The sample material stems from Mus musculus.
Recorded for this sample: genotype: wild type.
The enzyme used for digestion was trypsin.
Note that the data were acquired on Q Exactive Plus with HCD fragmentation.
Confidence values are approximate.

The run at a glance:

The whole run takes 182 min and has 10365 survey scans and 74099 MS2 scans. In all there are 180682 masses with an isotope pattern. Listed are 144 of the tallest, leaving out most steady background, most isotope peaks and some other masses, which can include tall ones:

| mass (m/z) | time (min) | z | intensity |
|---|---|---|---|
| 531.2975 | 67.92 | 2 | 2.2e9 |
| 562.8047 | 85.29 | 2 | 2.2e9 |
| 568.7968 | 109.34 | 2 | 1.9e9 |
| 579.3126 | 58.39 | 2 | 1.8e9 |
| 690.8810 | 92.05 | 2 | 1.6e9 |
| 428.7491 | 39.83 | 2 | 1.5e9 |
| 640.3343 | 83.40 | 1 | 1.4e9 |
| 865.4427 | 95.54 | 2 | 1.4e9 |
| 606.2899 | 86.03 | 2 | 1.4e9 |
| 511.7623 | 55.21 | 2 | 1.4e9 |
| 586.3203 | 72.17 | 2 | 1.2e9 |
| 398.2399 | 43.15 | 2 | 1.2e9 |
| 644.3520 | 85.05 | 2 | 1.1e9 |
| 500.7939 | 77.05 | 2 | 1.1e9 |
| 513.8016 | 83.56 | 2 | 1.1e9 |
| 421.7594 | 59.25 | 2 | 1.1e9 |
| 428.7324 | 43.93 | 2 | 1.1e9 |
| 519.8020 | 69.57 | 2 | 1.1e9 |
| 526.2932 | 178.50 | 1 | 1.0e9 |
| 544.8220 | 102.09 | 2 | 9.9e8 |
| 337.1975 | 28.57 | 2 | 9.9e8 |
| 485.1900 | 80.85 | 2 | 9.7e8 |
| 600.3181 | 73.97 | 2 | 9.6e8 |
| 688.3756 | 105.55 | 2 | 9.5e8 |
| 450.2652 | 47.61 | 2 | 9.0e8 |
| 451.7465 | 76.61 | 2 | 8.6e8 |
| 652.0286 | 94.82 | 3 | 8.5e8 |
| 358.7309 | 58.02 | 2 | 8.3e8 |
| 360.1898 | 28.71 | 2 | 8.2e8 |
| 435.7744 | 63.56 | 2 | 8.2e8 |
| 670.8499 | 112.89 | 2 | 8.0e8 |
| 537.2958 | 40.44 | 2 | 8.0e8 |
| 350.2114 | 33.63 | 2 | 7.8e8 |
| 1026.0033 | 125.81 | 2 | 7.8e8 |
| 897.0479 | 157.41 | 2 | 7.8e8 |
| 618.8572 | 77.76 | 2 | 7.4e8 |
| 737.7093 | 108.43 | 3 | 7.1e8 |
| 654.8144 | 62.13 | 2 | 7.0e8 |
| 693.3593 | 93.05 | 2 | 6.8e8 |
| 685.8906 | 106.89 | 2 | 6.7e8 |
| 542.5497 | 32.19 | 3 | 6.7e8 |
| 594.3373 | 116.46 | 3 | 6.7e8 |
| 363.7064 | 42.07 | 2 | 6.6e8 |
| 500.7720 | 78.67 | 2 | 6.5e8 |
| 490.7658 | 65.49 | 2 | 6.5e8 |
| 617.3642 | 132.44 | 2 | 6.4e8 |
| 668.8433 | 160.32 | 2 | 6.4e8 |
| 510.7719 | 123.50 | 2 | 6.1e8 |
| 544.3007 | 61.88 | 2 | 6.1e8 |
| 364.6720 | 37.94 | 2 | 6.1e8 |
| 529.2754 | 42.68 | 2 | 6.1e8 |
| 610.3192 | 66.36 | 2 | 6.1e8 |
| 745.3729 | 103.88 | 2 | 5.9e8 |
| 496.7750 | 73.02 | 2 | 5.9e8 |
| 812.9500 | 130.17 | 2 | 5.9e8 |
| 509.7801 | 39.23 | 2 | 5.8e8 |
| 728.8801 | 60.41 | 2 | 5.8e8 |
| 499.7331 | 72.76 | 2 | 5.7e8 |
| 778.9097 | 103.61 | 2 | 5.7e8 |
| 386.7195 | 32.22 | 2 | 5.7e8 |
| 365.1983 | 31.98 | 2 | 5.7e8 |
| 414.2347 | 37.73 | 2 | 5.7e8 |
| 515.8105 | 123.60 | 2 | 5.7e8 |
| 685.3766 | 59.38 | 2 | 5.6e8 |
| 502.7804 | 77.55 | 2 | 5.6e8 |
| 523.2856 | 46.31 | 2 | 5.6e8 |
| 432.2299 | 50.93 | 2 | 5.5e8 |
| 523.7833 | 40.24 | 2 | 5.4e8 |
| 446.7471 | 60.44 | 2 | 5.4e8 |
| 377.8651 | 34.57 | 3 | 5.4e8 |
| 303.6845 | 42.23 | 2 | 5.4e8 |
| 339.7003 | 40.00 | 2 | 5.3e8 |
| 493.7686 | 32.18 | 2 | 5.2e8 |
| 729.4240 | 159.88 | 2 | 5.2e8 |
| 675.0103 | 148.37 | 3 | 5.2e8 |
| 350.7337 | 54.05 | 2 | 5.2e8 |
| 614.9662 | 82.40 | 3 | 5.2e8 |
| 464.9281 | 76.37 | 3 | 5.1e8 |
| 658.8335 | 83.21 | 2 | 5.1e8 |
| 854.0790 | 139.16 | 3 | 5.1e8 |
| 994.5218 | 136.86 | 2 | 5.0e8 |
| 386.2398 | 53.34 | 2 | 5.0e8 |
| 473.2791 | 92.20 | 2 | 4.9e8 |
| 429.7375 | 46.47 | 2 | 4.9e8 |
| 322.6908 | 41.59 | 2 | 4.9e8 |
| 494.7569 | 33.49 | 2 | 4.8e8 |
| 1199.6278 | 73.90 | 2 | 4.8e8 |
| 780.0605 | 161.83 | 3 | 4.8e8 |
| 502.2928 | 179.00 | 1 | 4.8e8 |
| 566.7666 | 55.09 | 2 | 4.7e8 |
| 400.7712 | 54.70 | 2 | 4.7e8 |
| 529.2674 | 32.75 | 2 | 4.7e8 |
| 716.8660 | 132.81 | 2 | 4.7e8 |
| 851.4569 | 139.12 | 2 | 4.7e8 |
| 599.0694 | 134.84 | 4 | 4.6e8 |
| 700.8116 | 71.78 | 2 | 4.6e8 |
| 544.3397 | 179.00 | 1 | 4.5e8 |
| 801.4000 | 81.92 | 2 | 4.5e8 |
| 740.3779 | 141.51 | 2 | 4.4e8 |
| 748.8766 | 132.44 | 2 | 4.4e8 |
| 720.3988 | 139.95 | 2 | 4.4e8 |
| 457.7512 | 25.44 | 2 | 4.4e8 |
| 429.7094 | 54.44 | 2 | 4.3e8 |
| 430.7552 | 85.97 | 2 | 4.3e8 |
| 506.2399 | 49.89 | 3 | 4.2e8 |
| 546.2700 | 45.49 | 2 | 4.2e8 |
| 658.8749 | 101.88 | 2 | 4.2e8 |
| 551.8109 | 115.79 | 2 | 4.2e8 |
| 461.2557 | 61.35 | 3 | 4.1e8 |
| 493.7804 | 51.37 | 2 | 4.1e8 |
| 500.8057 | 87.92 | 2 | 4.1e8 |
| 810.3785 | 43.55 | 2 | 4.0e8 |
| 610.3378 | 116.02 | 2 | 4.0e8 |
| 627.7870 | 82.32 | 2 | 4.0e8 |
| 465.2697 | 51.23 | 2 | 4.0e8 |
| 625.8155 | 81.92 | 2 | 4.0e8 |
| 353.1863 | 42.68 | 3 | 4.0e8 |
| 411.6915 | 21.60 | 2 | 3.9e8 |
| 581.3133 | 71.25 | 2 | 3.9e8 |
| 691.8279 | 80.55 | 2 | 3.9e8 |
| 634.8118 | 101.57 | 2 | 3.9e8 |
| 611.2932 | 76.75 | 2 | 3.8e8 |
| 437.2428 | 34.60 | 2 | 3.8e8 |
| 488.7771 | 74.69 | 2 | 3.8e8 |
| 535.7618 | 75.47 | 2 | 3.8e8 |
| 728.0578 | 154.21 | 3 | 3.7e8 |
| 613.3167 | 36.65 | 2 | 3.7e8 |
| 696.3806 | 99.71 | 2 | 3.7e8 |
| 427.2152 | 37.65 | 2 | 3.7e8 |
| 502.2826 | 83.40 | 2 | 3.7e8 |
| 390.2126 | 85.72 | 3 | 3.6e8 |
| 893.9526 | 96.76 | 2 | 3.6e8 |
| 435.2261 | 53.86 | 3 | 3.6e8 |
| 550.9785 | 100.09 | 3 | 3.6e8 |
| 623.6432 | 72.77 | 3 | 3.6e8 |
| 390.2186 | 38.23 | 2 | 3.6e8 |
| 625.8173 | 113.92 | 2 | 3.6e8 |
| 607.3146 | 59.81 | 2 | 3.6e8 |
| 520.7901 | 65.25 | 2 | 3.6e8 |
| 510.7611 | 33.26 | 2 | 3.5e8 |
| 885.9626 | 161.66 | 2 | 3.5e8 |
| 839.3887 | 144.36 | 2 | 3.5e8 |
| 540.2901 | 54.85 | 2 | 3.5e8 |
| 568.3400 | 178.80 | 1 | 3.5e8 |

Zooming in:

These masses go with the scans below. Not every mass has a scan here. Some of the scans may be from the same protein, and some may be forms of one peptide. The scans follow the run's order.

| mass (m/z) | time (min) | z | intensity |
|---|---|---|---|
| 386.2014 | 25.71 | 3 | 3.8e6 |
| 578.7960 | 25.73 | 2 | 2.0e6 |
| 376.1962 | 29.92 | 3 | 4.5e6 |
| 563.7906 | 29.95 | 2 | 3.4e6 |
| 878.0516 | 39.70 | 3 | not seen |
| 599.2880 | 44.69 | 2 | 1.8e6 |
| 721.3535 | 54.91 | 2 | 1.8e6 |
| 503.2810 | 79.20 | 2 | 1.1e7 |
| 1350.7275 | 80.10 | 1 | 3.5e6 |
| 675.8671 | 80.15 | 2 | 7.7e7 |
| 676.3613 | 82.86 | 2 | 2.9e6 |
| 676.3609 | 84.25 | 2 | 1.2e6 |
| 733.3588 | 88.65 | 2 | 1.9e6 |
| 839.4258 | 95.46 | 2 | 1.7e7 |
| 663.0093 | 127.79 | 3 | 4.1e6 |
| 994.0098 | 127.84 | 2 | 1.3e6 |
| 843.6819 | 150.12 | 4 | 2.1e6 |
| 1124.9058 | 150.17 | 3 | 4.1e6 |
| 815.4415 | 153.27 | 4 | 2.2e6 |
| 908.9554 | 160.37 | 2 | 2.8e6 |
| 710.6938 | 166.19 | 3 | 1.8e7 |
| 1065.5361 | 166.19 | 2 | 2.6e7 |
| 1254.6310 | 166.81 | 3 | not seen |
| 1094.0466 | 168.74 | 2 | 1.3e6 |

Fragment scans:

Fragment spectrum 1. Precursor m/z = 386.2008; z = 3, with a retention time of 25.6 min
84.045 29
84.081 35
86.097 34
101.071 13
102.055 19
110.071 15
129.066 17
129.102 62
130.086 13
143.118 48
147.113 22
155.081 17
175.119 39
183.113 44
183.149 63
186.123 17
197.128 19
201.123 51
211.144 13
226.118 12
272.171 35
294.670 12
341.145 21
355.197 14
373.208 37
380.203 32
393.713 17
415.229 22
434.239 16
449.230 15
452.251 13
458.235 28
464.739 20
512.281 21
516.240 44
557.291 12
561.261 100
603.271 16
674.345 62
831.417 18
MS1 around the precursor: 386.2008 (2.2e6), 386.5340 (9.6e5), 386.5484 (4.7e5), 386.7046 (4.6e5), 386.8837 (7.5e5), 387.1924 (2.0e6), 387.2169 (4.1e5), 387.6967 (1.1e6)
Best candidate: EVPGADSKPEK
Estimated confidence: 99%
Ion assignments: {"y1+": 147.113, "y3+": 373.208, "y5++": 294.670, "y8+": 831.417, "y9++": 464.739, "y1-H2O+": 129.102, "y1-NH3+": 130.086, "y3-H2O+": 355.197, "a1+": 102.055, "a2+": 201.123, "int(PGA)": 226.118, "int(PGAD)": 341.145, "imm(E-H2O)": 84.045, "imm(K-NH3)": 84.081}

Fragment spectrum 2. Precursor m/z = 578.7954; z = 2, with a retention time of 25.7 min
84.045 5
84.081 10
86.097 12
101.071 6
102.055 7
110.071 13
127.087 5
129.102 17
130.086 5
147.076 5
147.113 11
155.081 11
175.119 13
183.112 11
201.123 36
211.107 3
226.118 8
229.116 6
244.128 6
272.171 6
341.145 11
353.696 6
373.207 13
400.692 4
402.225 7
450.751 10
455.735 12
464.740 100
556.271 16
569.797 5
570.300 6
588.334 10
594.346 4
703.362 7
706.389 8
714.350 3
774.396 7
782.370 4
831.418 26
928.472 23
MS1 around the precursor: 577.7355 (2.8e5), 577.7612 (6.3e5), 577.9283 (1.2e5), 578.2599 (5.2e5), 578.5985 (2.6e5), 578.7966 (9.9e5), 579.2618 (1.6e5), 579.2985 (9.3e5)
Same neutral mass as scan 1, in a different charge state and at about the same time. Shared peaks include scan 1's y1+, y3+, y8+ and y9++.
Best candidate: EVPGADSKPEK
Estimated confidence: 99%
Ion assignments: {"y1+": 147.113, "y3+": 373.207, "y5+": 588.334, "y6+": 703.362, "y7+": 774.396, "y8+": 831.418, "y9+": 928.472, "y9++": 464.740, "b2+": 229.116, "y1-H2O+": 129.102, "y1-NH3+": 130.086, "y9-H2O++": 455.735, "b2-H2O+": 211.107, "a1+": 102.055, "a2+": 201.123, "int(PG-CO)": 127.087, "int(PG)": 155.081, "int(PGA)": 226.118, "int(PGAD)": 341.145, "int(PGADSK)": 556.271, "imm(E-H2O)": 84.045, "imm(K-NH3)": 84.081}

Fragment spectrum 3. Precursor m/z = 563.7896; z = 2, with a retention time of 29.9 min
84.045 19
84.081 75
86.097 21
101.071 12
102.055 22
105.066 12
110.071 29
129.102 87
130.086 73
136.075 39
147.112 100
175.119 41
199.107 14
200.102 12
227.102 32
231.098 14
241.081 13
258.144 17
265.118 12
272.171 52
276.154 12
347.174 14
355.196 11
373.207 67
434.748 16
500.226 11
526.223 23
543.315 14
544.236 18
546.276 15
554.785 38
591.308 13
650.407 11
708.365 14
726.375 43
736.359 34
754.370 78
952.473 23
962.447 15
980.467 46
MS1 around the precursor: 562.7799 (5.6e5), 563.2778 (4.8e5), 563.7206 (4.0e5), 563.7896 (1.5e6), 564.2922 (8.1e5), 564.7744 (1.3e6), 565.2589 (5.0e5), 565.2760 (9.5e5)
Best candidate: EEERPLPEK
Estimated confidence: 99%
Ion assignments: {"y1+": 147.112, "y2+": 276.154, "y3+": 373.207, "y7++": 434.748, "b4+": 544.236, "b6+": 754.370, "b8+": 980.467, "y1-H2O+": 129.102, "y1-NH3+": 130.086, "y2-H2O+": 258.144, "y3-H2O+": 355.196, "b2-H2O+": 241.081, "b4-H2O+": 526.223, "b6-H2O+": 736.359, "b8-H2O+": 962.447, "a1+": 102.055, "a2+": 231.098, "a6+": 726.375, "a8+": 952.473, "precursor-H2O++": 554.785, "int(PE-CO)": 199.107, "int(PE)": 227.102, "imm(E-H2O)": 84.045, "imm(K-NH3)": 84.081, "imm(L/I)": 86.097}

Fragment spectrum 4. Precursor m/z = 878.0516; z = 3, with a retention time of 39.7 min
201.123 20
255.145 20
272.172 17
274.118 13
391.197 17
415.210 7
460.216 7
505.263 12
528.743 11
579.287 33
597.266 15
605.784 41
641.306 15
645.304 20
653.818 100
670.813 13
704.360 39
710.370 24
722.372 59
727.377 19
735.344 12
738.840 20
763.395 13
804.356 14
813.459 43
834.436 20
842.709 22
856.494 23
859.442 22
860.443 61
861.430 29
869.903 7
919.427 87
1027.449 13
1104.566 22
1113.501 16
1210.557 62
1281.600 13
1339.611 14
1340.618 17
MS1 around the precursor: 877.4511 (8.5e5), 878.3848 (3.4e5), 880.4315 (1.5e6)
Best candidate: (ac)-TVM(ox)SGENADEASTAPGHPQDGSYPR
Estimated confidence: 90%
Ion assignments: {"y2+": 272.172, "y5+": 579.287, "y8+": 919.427, "y8++": 460.216, "y9++": 528.743, "y10+": 1113.501, "y11+": 1210.557, "y11++": 605.784, "y12+": 1281.600, "y12++": 641.306, "y14++": 735.344, "y2-NH3+": 255.145, "y7-H2O+": 804.356, "y11-NH3++": 597.266}

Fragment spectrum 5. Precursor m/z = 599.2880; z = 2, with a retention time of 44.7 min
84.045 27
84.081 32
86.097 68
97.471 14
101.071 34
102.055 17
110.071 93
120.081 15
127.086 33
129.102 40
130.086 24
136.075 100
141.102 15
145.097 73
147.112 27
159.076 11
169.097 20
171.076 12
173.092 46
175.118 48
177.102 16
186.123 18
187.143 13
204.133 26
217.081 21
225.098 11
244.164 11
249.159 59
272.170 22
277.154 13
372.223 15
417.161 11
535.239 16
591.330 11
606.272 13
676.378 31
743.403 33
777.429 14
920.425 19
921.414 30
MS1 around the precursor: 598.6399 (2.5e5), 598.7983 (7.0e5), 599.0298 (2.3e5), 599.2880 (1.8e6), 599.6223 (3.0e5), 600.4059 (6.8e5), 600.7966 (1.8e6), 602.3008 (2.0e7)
Best candidate: YLSEVASGEN(deam)K
Estimated confidence: 60%
Ion assignments: {"y1+": 147.112, "y5+": 535.239, "y6+": 606.272, "y9+": 921.414, "b2+": 277.154, "y1-H2O+": 129.102, "y1-NH3+": 130.086, "a2+": 249.159, "imm(E-H2O)": 84.045, "imm(K-NH3)": 84.081, "imm(L/I)": 86.097, "imm(E)": 102.055, "imm(Y)": 136.075}

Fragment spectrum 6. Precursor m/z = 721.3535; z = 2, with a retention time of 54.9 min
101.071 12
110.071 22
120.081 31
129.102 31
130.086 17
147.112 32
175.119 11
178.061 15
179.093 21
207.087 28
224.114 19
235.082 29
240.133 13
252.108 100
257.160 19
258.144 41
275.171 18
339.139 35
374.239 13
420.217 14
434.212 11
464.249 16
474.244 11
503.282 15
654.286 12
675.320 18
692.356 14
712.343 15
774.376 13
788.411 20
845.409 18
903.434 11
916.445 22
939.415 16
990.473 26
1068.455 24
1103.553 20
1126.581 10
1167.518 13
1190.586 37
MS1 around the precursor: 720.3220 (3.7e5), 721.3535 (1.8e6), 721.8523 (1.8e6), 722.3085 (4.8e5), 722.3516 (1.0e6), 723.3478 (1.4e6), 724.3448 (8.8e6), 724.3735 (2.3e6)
Best candidate: (cam)-GHSLSDGLDEVQK
Estimated confidence: 40%
Other possibilities: GH(cam)SLSDGLDEVQK (prob. 30%)
The fragments leave the site open.
Ion assignments for the first candidate: {"y1+": 147.112, "y2+": 275.171, "y3+": 374.239, "y4+": 503.282, "y7+": 788.411, "y8+": 903.434, "y9+": 990.473, "y10+": 1103.553, "y11+": 1190.586, "b2+": 252.108, "b3+": 339.139, "b6+": 654.286, "b9+": 939.415, "b10+": 1068.455, "b11+": 1167.518, "y1-H2O+": 129.102, "y1-NH3+": 130.086, "y2-H2O+": 257.160, "y2-NH3+": 258.144, "b4-H2O+": 434.212, "a2+": 224.114, "precursor-H2O++": 712.343, "imm(Q)": 101.071, "imm(H)": 110.071}

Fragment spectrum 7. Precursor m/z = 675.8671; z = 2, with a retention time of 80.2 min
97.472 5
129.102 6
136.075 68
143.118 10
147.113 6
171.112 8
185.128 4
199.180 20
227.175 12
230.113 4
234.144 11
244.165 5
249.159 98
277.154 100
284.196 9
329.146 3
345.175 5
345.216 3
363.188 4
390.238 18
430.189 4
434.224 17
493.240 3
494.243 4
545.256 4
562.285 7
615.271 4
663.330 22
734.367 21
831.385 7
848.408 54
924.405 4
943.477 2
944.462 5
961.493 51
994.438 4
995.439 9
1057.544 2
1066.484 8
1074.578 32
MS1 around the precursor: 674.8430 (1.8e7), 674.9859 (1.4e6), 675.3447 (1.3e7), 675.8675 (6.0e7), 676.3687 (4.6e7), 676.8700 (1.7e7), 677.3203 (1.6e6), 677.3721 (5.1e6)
Best candidate: YLILNATQAESK
Estimated confidence: 99%
Ion assignments: {"y1+": 147.113, "y2+": 234.144, "y3+": 363.188, "y4+": 434.224, "y5+": 562.285, "y6+": 663.330, "y7+": 734.367, "y8+": 848.408, "y9+": 961.493, "y10+": 1074.578, "b2+": 277.154, "b3+": 390.238, "y1-H2O+": 129.102, "y3-H2O+": 345.175, "y5-NH3+": 545.256, "y8-NH3+": 831.385, "y9-H2O+": 943.477, "y9-NH3+": 944.462, "y10-NH3+": 1057.544, "a2+": 249.159, "int(LI-CO)": 199.180, "int(LI)": 227.175, "int(TQ)": 230.113, "int(QAE)": 329.146, "imm(Y)": 136.075}

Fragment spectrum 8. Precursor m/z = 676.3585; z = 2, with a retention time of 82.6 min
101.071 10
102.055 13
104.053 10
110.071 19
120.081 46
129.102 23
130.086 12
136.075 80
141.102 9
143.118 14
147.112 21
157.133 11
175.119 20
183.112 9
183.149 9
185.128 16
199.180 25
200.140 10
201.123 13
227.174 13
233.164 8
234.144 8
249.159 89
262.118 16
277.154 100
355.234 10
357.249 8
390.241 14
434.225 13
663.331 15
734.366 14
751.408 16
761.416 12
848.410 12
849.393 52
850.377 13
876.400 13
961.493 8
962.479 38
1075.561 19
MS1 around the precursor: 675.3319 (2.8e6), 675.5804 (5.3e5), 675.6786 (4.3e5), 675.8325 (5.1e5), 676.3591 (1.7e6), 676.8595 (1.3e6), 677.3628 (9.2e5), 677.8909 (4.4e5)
Against scan 7, this peptide measures about 0.98 Da heavier. Recurring here: that scan's b2+, b3+, y1+, y2+, y4+, y6+ and y7+. Shifted by that mass: that scan's y8+ to 849.393, y9+ to 962.479, y10+ to 1075.561.
Best candidate: YLILN(deam)ATQAESK
Estimated confidence: 99%
Ion assignments: {"y1+": 147.112, "y2+": 234.144, "y4+": 434.225, "y6+": 663.331, "y7+": 734.366, "y8+": 849.393, "y9+": 962.479, "y10+": 1075.561, "b2+": 277.154, "b3+": 390.241, "y1-H2O+": 129.102, "y1-NH3+": 130.086, "a2+": 249.159, "int(LI-CO)": 199.180, "int(LI)": 227.174, "imm(Q)": 101.071, "imm(E)": 102.055, "imm(Y)": 136.075}

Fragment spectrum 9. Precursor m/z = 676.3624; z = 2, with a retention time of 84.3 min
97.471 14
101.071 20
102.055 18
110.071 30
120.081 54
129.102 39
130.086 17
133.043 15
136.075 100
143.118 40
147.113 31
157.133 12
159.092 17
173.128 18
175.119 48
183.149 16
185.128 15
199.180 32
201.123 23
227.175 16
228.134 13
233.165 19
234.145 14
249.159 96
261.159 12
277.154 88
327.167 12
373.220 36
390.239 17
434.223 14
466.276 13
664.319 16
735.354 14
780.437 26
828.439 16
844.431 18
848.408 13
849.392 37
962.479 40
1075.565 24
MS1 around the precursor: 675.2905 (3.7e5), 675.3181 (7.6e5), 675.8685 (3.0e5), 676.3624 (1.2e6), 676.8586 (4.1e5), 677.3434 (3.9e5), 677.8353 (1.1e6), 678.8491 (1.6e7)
Same precursor as scan 8, but 2 min later. A modification may sit on another residue here, which would move the fragments between the two sites. Shared peaks include scan 8's b2+, b3+, y1+, y2+, y4+, y8+, y9+ and y10+.
Best candidate: YLILNATQ(deam)AESK
Estimated confidence: 95%
Ion assignments: {"y1+": 147.113, "y2+": 234.145, "y4+": 434.223, "y6+": 664.319, "y7+": 735.354, "y8+": 849.392, "y9+": 962.479, "y10+": 1075.565, "b2+": 277.154, "b3+": 390.239, "y1-H2O+": 129.102, "y1-NH3+": 130.086, "a2+": 249.159, "int(LI-CO)": 199.180, "int(LI)": 227.175, "int(LN)": 228.134, "imm(E)": 102.055, "imm(Y)": 136.075}

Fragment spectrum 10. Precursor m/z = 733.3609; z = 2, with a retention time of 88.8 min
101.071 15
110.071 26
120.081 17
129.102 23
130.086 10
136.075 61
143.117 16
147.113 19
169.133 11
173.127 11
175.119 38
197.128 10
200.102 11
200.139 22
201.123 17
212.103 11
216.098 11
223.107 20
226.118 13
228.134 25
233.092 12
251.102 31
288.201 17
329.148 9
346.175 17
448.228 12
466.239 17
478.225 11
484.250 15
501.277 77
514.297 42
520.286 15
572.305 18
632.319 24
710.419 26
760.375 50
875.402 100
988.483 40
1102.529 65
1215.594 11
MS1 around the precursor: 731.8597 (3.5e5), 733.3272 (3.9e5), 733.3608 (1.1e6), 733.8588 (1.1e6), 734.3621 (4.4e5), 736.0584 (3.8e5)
Best candidate: YSINIDQMPQTR
Estimated confidence: 99%
Ion assignments: {"y1+": 175.119, "y4+": 501.277, "y5+": 632.319, "y6+": 760.375, "y7+": 875.402, "y8+": 988.483, "y9+": 1102.529, "b2+": 251.102, "b4+": 478.225, "y4-NH3+": 484.250, "b2-H2O+": 233.092, "b3-H2O+": 346.175, "a2+": 223.107, "int(SI-CO)": 173.127, "int(IN-CO)": 200.139, "int(SI)": 201.123, "int(PQ)": 226.118, "int(IN)": 228.134, "imm(Q)": 101.071, "imm(Y)": 136.075}

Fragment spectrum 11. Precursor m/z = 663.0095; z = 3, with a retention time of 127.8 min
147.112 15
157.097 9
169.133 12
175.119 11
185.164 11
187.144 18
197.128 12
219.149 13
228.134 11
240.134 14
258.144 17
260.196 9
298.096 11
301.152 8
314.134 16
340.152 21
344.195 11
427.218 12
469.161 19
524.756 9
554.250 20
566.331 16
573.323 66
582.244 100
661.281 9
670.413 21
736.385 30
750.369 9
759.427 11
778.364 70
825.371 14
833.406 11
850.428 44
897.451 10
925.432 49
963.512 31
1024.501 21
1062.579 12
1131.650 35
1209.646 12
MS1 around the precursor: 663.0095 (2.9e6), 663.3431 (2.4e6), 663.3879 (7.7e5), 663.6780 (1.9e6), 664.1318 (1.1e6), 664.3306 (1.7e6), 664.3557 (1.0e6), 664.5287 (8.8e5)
Best candidate: HC(cam)GNIPVFVINYPSELK
Estimated confidence: 99%
Ion assignments: {"y1+": 147.112, "y2+": 260.196, "y5+": 573.323, "y6+": 736.385, "y7+": 850.428, "y8+": 963.512, "y9+": 1062.579, "y10+": 1209.646, "b2+": 298.096, "b4+": 469.161, "b5+": 582.244, "b6++": 340.152, "b7+": 778.364, "b8+": 925.432, "b9+": 1024.501, "y7-NH3+": 833.406, "b6-H2O+": 661.281, "a5+": 554.250, "a7+": 750.369, "int(PV-CO)": 169.133, "int(PV)": 197.128, "int(NI)": 228.134, "int(PSE)": 314.134, "int(PVF)": 344.195, "int(PSEL)": 427.218}

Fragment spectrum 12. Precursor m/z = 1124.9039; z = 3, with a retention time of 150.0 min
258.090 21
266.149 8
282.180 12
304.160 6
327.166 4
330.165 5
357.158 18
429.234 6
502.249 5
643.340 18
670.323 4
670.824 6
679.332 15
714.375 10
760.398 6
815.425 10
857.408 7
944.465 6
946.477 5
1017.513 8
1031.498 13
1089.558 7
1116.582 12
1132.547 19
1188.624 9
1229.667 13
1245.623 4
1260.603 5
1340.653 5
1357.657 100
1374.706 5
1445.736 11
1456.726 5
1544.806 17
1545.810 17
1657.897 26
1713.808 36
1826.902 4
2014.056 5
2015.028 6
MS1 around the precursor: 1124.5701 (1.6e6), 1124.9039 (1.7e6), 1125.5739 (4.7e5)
Best candidate: VTVEPSPELHVWAVLPC(cam)VPQTSETAPLEER isolated at M+2
Estimated confidence: 99%
Ion assignments: {"y2+": 304.160, "y5+": 643.340, "y6+": 714.375, "y7+": 815.425, "y8+": 944.465, "y9+": 1031.498, "y10+": 1132.547, "y11+": 1260.603, "y12+": 1357.657, "y12++": 679.332, "y13+": 1456.726, "y15+": 1713.808, "y15++": 857.408, "y16+": 1826.902, "b4+": 429.234, "b10+": 1089.558, "b11+": 1188.624, "b12+": 1374.706, "b13+": 1445.736, "b14+": 1544.806, "b15+": 1657.897, "b18+": 2014.056, "y12-H2O++": 670.323, "y12-NH3++": 670.824, "b3-H2O+": 282.180, "int(PC(cam))": 258.090, "int(PQT)": 327.166, "int(TVE)": 330.165, "int(PC(cam)V)": 357.158, "b14+ iso1": 1545.810}

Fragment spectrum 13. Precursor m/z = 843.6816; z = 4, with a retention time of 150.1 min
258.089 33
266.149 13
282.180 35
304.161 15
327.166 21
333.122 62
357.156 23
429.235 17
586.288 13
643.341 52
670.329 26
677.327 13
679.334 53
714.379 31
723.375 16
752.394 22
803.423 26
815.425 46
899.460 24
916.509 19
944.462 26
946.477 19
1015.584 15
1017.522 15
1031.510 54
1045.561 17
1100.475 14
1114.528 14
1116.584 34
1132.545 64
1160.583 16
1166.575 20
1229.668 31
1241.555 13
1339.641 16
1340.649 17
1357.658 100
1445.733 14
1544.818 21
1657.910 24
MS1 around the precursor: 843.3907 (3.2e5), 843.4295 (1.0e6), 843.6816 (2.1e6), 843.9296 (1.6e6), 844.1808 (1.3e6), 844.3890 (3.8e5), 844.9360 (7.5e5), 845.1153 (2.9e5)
Best candidate: VTVEPSPELHVWAVLPC(cam)VPQTSETAPLEER isolated at M+1
Estimated confidence: 90%
Ion assignments: {"y2+": 304.161, "y5+": 643.341, "y6+": 714.379, "y7+": 815.425, "y8+": 944.462, "y9+": 1031.510, "y10+": 1132.545, "y12+": 1357.658, "y12++": 679.334, "b4+": 429.235, "b13+": 1445.733, "b13++": 723.375, "b14+": 1544.818, "b15+": 1657.910, "y10-H2O+": 1114.528, "y12-H2O+": 1339.641, "y12-H2O++": 670.329, "b3-H2O+": 282.180, "int(PC(cam))": 258.089, "int(PQT)": 327.166, "int(PC(cam)V)": 357.156, "y12-H2O+ iso1": 1340.649}

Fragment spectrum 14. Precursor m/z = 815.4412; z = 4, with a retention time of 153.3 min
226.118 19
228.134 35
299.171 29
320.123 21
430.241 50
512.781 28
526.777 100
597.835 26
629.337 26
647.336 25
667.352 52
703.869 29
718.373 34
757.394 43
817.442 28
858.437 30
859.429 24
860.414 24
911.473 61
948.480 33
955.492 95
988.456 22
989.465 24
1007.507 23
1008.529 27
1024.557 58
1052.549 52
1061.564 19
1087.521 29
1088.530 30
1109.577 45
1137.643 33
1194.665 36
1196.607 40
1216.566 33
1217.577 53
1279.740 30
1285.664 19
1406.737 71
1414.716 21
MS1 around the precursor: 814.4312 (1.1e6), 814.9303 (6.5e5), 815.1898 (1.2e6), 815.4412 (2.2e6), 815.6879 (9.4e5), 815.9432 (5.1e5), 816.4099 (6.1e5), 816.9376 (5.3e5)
Best candidate: VRGPDAAPFLLGLSTNELPLSGPPTGAAQPSAR isolated at M+1
Estimated confidence: 85%
Ion assignments: {"y4+": 430.241, "y6+": 629.337, "y8+": 757.394, "y9+": 858.437, "y10+": 955.492, "y11+": 1052.549, "y11++": 526.777, "y12+": 1109.577, "y13+": 1196.607, "y15+": 1406.737, "y15++": 703.869, "b7+": 667.352, "b9+": 911.473, "b10+": 1024.557, "b10++": 512.781, "b11+": 1137.643, "b12+": 1194.665, "b12++": 597.835, "int(QP)": 226.118}

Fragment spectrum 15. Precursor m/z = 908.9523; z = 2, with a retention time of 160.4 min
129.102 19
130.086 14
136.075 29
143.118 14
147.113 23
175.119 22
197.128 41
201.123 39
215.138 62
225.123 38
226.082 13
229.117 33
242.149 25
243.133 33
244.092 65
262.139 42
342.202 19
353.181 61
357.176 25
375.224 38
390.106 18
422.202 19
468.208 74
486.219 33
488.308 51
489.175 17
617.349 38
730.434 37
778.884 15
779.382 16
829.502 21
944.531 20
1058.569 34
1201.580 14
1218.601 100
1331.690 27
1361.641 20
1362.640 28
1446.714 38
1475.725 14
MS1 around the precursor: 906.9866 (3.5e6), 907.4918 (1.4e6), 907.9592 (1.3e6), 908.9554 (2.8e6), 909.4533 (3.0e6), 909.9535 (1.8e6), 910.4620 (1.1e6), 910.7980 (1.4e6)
Best candidate: ELQDIC(cam)NDVLELLDK
Estimated confidence: 99%
Ion assignments: {"y1+": 147.113, "y2+": 262.139, "y3+": 375.224, "y4+": 488.308, "y5+": 617.349, "y6+": 730.434, "y7+": 829.502, "y8+": 944.531, "y9+": 1058.569, "y10+": 1218.601, "y11+": 1331.690, "y12+": 1446.714, "b2+": 243.133, "b4+": 486.219, "y1-H2O+": 129.102, "y1-NH3+": 130.086, "y10-NH3+": 1201.580, "y13-H2O++": 778.884, "y13-NH3++": 779.382, "b2-H2O+": 225.123, "b3-H2O+": 353.181, "b4-H2O+": 468.208, "a2+": 215.138, "int(DI-CO)": 201.123, "int(DI)": 229.117, "int(LQ)": 242.149, "int(QD)": 244.092, "int(VLE)": 342.202, "int(LQD)": 357.176, "int(C(cam)ND)": 390.106, "int(C(cam)NDV)": 489.175}

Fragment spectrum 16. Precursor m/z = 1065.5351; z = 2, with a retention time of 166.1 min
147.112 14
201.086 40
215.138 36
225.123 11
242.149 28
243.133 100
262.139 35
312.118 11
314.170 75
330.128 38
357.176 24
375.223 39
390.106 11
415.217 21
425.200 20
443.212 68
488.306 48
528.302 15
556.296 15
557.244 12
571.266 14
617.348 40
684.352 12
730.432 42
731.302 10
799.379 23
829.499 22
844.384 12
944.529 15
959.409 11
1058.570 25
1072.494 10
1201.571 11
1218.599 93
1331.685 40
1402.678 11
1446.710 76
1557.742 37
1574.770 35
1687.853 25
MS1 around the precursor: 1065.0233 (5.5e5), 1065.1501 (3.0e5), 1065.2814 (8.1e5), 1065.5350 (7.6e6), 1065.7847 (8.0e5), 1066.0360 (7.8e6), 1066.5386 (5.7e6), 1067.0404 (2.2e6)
Compared with scan 15, the neutral mass is about 313.17 Da heavier. The peaks in common include that scan's y5+, y6+, y7+, y8+, y9+, y10+, y11+ and y12+. Moved by the same mass: that scan's b2+ to 556.296 (b5+ here), b4+ to 799.379 (b7+ here).
Best candidate: IEAELQDIC(cam)NDVLELLDK
Estimated confidence: 99%
Ion assignments: {"y1+": 147.112, "y2+": 262.139, "y3+": 375.223, "y4+": 488.306, "y5+": 617.348, "y6+": 730.432, "y7+": 829.499, "y8+": 944.529, "y9+": 1058.570, "y10+": 1218.599, "y11+": 1331.685, "y12+": 1446.710, "y13+": 1574.770, "y14+": 1687.853, "b2+": 243.133, "b3+": 314.170, "b4+": 443.212, "b5+": 556.296, "b6+": 684.352, "b7+": 799.379, "b9+": 1072.494, "y10-NH3+": 1201.571, "y13-NH3+": 1557.742, "b2-H2O+": 225.123, "b4-H2O+": 425.200, "a2+": 215.138, "a4+": 415.217, "a5+": 528.302, "int(EA)": 201.086, "int(LQ)": 242.149, "int(EAE-H2O)": 312.118, "int(EAE)": 330.128, "int(LQD)": 357.176, "int(C(cam)ND)": 390.106}

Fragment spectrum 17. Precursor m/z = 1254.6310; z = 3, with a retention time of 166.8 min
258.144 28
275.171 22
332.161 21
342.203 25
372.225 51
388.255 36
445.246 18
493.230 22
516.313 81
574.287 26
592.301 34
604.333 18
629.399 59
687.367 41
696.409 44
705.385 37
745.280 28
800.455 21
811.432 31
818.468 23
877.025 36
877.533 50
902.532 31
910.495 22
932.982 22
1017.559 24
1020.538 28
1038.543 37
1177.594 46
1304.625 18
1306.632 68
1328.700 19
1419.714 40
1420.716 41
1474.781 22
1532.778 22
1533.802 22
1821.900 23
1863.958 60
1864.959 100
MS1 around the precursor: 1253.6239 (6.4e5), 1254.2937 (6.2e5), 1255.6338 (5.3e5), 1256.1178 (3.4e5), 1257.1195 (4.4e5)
Best candidate: TLYDVILYGLPEC(cam)TEGAPSFLLEC(cam)DSSVLGALQK isolated at M+3
Estimated confidence: 99%
Ion assignments: {"y2+": 275.171, "y3+": 388.255, "y5+": 516.313, "y6+": 629.399, "y9+": 902.532, "y10+": 1017.559, "y11+": 1177.594, "y12+": 1306.632, "y13+": 1419.714, "y17+": 1863.958, "y24++": 1304.625, "b4+": 493.230, "b5+": 592.301, "b6+": 705.385, "b7+": 818.468, "b9+": 1038.543, "y2-NH3+": 258.144, "b5-H2O+": 574.287, "b6-H2O+": 687.367, "b7-H2O+": 800.455, "b9-H2O+": 1020.538, "int(PSF)": 332.161, "int(PSFL)": 445.246, "y13+ iso1": 1420.716, "y17+ iso1": 1864.959}

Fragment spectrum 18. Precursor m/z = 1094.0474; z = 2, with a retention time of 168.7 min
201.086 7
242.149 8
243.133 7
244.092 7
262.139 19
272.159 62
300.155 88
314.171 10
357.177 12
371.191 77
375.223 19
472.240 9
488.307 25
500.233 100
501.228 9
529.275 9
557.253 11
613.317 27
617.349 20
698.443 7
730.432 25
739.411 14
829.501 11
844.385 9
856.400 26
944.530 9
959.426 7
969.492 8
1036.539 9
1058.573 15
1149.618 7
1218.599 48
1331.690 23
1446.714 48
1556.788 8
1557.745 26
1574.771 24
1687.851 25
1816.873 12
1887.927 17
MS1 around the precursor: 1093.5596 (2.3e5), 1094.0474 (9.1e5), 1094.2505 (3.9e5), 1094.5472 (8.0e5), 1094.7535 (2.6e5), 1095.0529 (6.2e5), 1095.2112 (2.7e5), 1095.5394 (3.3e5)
Relative to scan 16, this peptide measures about 57.02 Da heavier. The peaks in common include scan 16's y7+, y8+, y9+, y10+, y11+, y12+, y13+ and y14+. Shifted by that mass: that scan's b2+ to 300.155, b3+ to 371.191, b4+ to 500.233, b5+ to 613.317, b7+ to 856.400.
Best candidate: (cam)-IEAELQDIC(cam)NDVLELLDK
Estimated confidence: 65%
Other possibilities: IE(cam)AELQDIC(cam)NDVLELLDK (prob. 5%)
The fragments leave the site open.
Ion assignments for the first candidate: {"y2+": 262.139, "y3+": 375.223, "y4+": 488.307, "y5+": 617.349, "y6+": 730.432, "y7+": 829.501, "y8+": 944.530, "y9+": 1058.573, "y10+": 1218.599, "y11+": 1331.690, "y12+": 1446.714, "y13+": 1574.771, "y14+": 1687.851, "y16+": 1887.927, "b2+": 300.155, "b3+": 371.191, "b4+": 500.233, "b5+": 613.317, "b7+": 856.400, "b8+": 969.492, "y13-NH3+": 1557.745, "a2+": 272.159, "a4+": 472.240, "int(EA)": 201.086, "int(LQ)": 242.149, "int(EL)": 243.133, "int(QD)": 244.092, "int(AEL)": 314.171, "int(LQD)": 357.177}

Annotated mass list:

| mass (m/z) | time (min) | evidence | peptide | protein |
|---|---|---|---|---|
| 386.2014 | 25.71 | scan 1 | EVPGADSKPEK | Adgrb1 |
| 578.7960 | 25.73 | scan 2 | EVPGADSKPEK | Adgrb1 |
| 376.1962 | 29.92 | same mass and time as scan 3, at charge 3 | EEERPLPEK | Kcna1 |
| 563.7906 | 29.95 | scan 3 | EEERPLPEK | Kcna1 |
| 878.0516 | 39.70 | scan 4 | (ac)-TVM(ox)SGENADEASTAPGHPQDGSYPR | Kcna1 |
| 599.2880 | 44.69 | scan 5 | YLSEVASGEN(deam)K (uncertain) | Ywhab, if the peptide is right |
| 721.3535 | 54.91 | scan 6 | (cam)-GHSLSDGLDEVQK (only a guess) | Mtx2, if the peptide is right |
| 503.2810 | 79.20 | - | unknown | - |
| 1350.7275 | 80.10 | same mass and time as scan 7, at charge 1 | YLILNATQAESK | Ywhab |
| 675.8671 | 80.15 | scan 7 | YLILNATQAESK | Ywhab |
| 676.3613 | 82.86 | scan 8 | YLILN(deam)ATQAESK | Ywhab |
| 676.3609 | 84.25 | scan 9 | YLILNATQ(deam)AESK | Ywhab |
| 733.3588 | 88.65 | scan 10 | YSINIDQMPQTR | Adgrb1 |
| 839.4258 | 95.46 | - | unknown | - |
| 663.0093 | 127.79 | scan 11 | HC(cam)GNIPVFVINYPSELK | Nars2 |
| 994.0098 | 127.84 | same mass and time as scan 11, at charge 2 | HC(cam)GNIPVFVINYPSELK | Nars2 |
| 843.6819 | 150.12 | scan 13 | VTVEPSPELHVWAVLPC(cam)VPQTSETAPLEER isolated at M+1 | Iba57 |
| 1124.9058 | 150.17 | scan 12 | VTVEPSPELHVWAVLPC(cam)VPQTSETAPLEER isolated at M+2 | Iba57 |
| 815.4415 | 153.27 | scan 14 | VRGPDAAPFLLGLSTNELPLSGPPTGAAQPSAR isolated at M+1 | Iba57 |
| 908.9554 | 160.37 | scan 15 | ELQDIC(cam)NDVLELLDK | Ywhab |
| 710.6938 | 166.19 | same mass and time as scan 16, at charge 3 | IEAELQDIC(cam)NDVLELLDK | Ywhab |
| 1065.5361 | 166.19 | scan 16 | IEAELQDIC(cam)NDVLELLDK | Ywhab |
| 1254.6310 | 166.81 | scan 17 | TLYDVILYGLPEC(cam)TEGAPSFLLEC(cam)DSSVLGALQK isolated at M+3 | Iba57 |
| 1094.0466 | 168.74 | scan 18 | (cam)-IEAELQDIC(cam)NDVLELLDK (uncertain) | Ywhab, if the peptide is right |

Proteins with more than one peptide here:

- Scans 1, 2 and 10: 2 peptides of Adhesion G protein-coupled receptor B1 (Adgrb1, Q3UHD1). These scans cover residues 1363-1374 and 1510-1520 of its 1582 residues.
- Scans 3 and 4: 2 peptides of Potassium voltage-gated channel subfamily A member 1 (Kcna1, P16388). These scans cover residues 2-26 and 139-147 of its 495 residues.
- Scans 7, 8, 9, 15 and 16: 3 peptides of 14-3-3 protein beta/alpha (Ywhab, Q9CQV8). These scans cover residues 88-117 of its 246 residues. Scans 5 and 18 may belong here too.
- Scans 12, 13, 14 and 17: 3 peptides of Iron-sulfur cluster assembly factor IBA57, mitochondrial (Iba57, Q8CAK1). These scans cover residues 61-93, 106-139 and 150-179 of its 358 residues.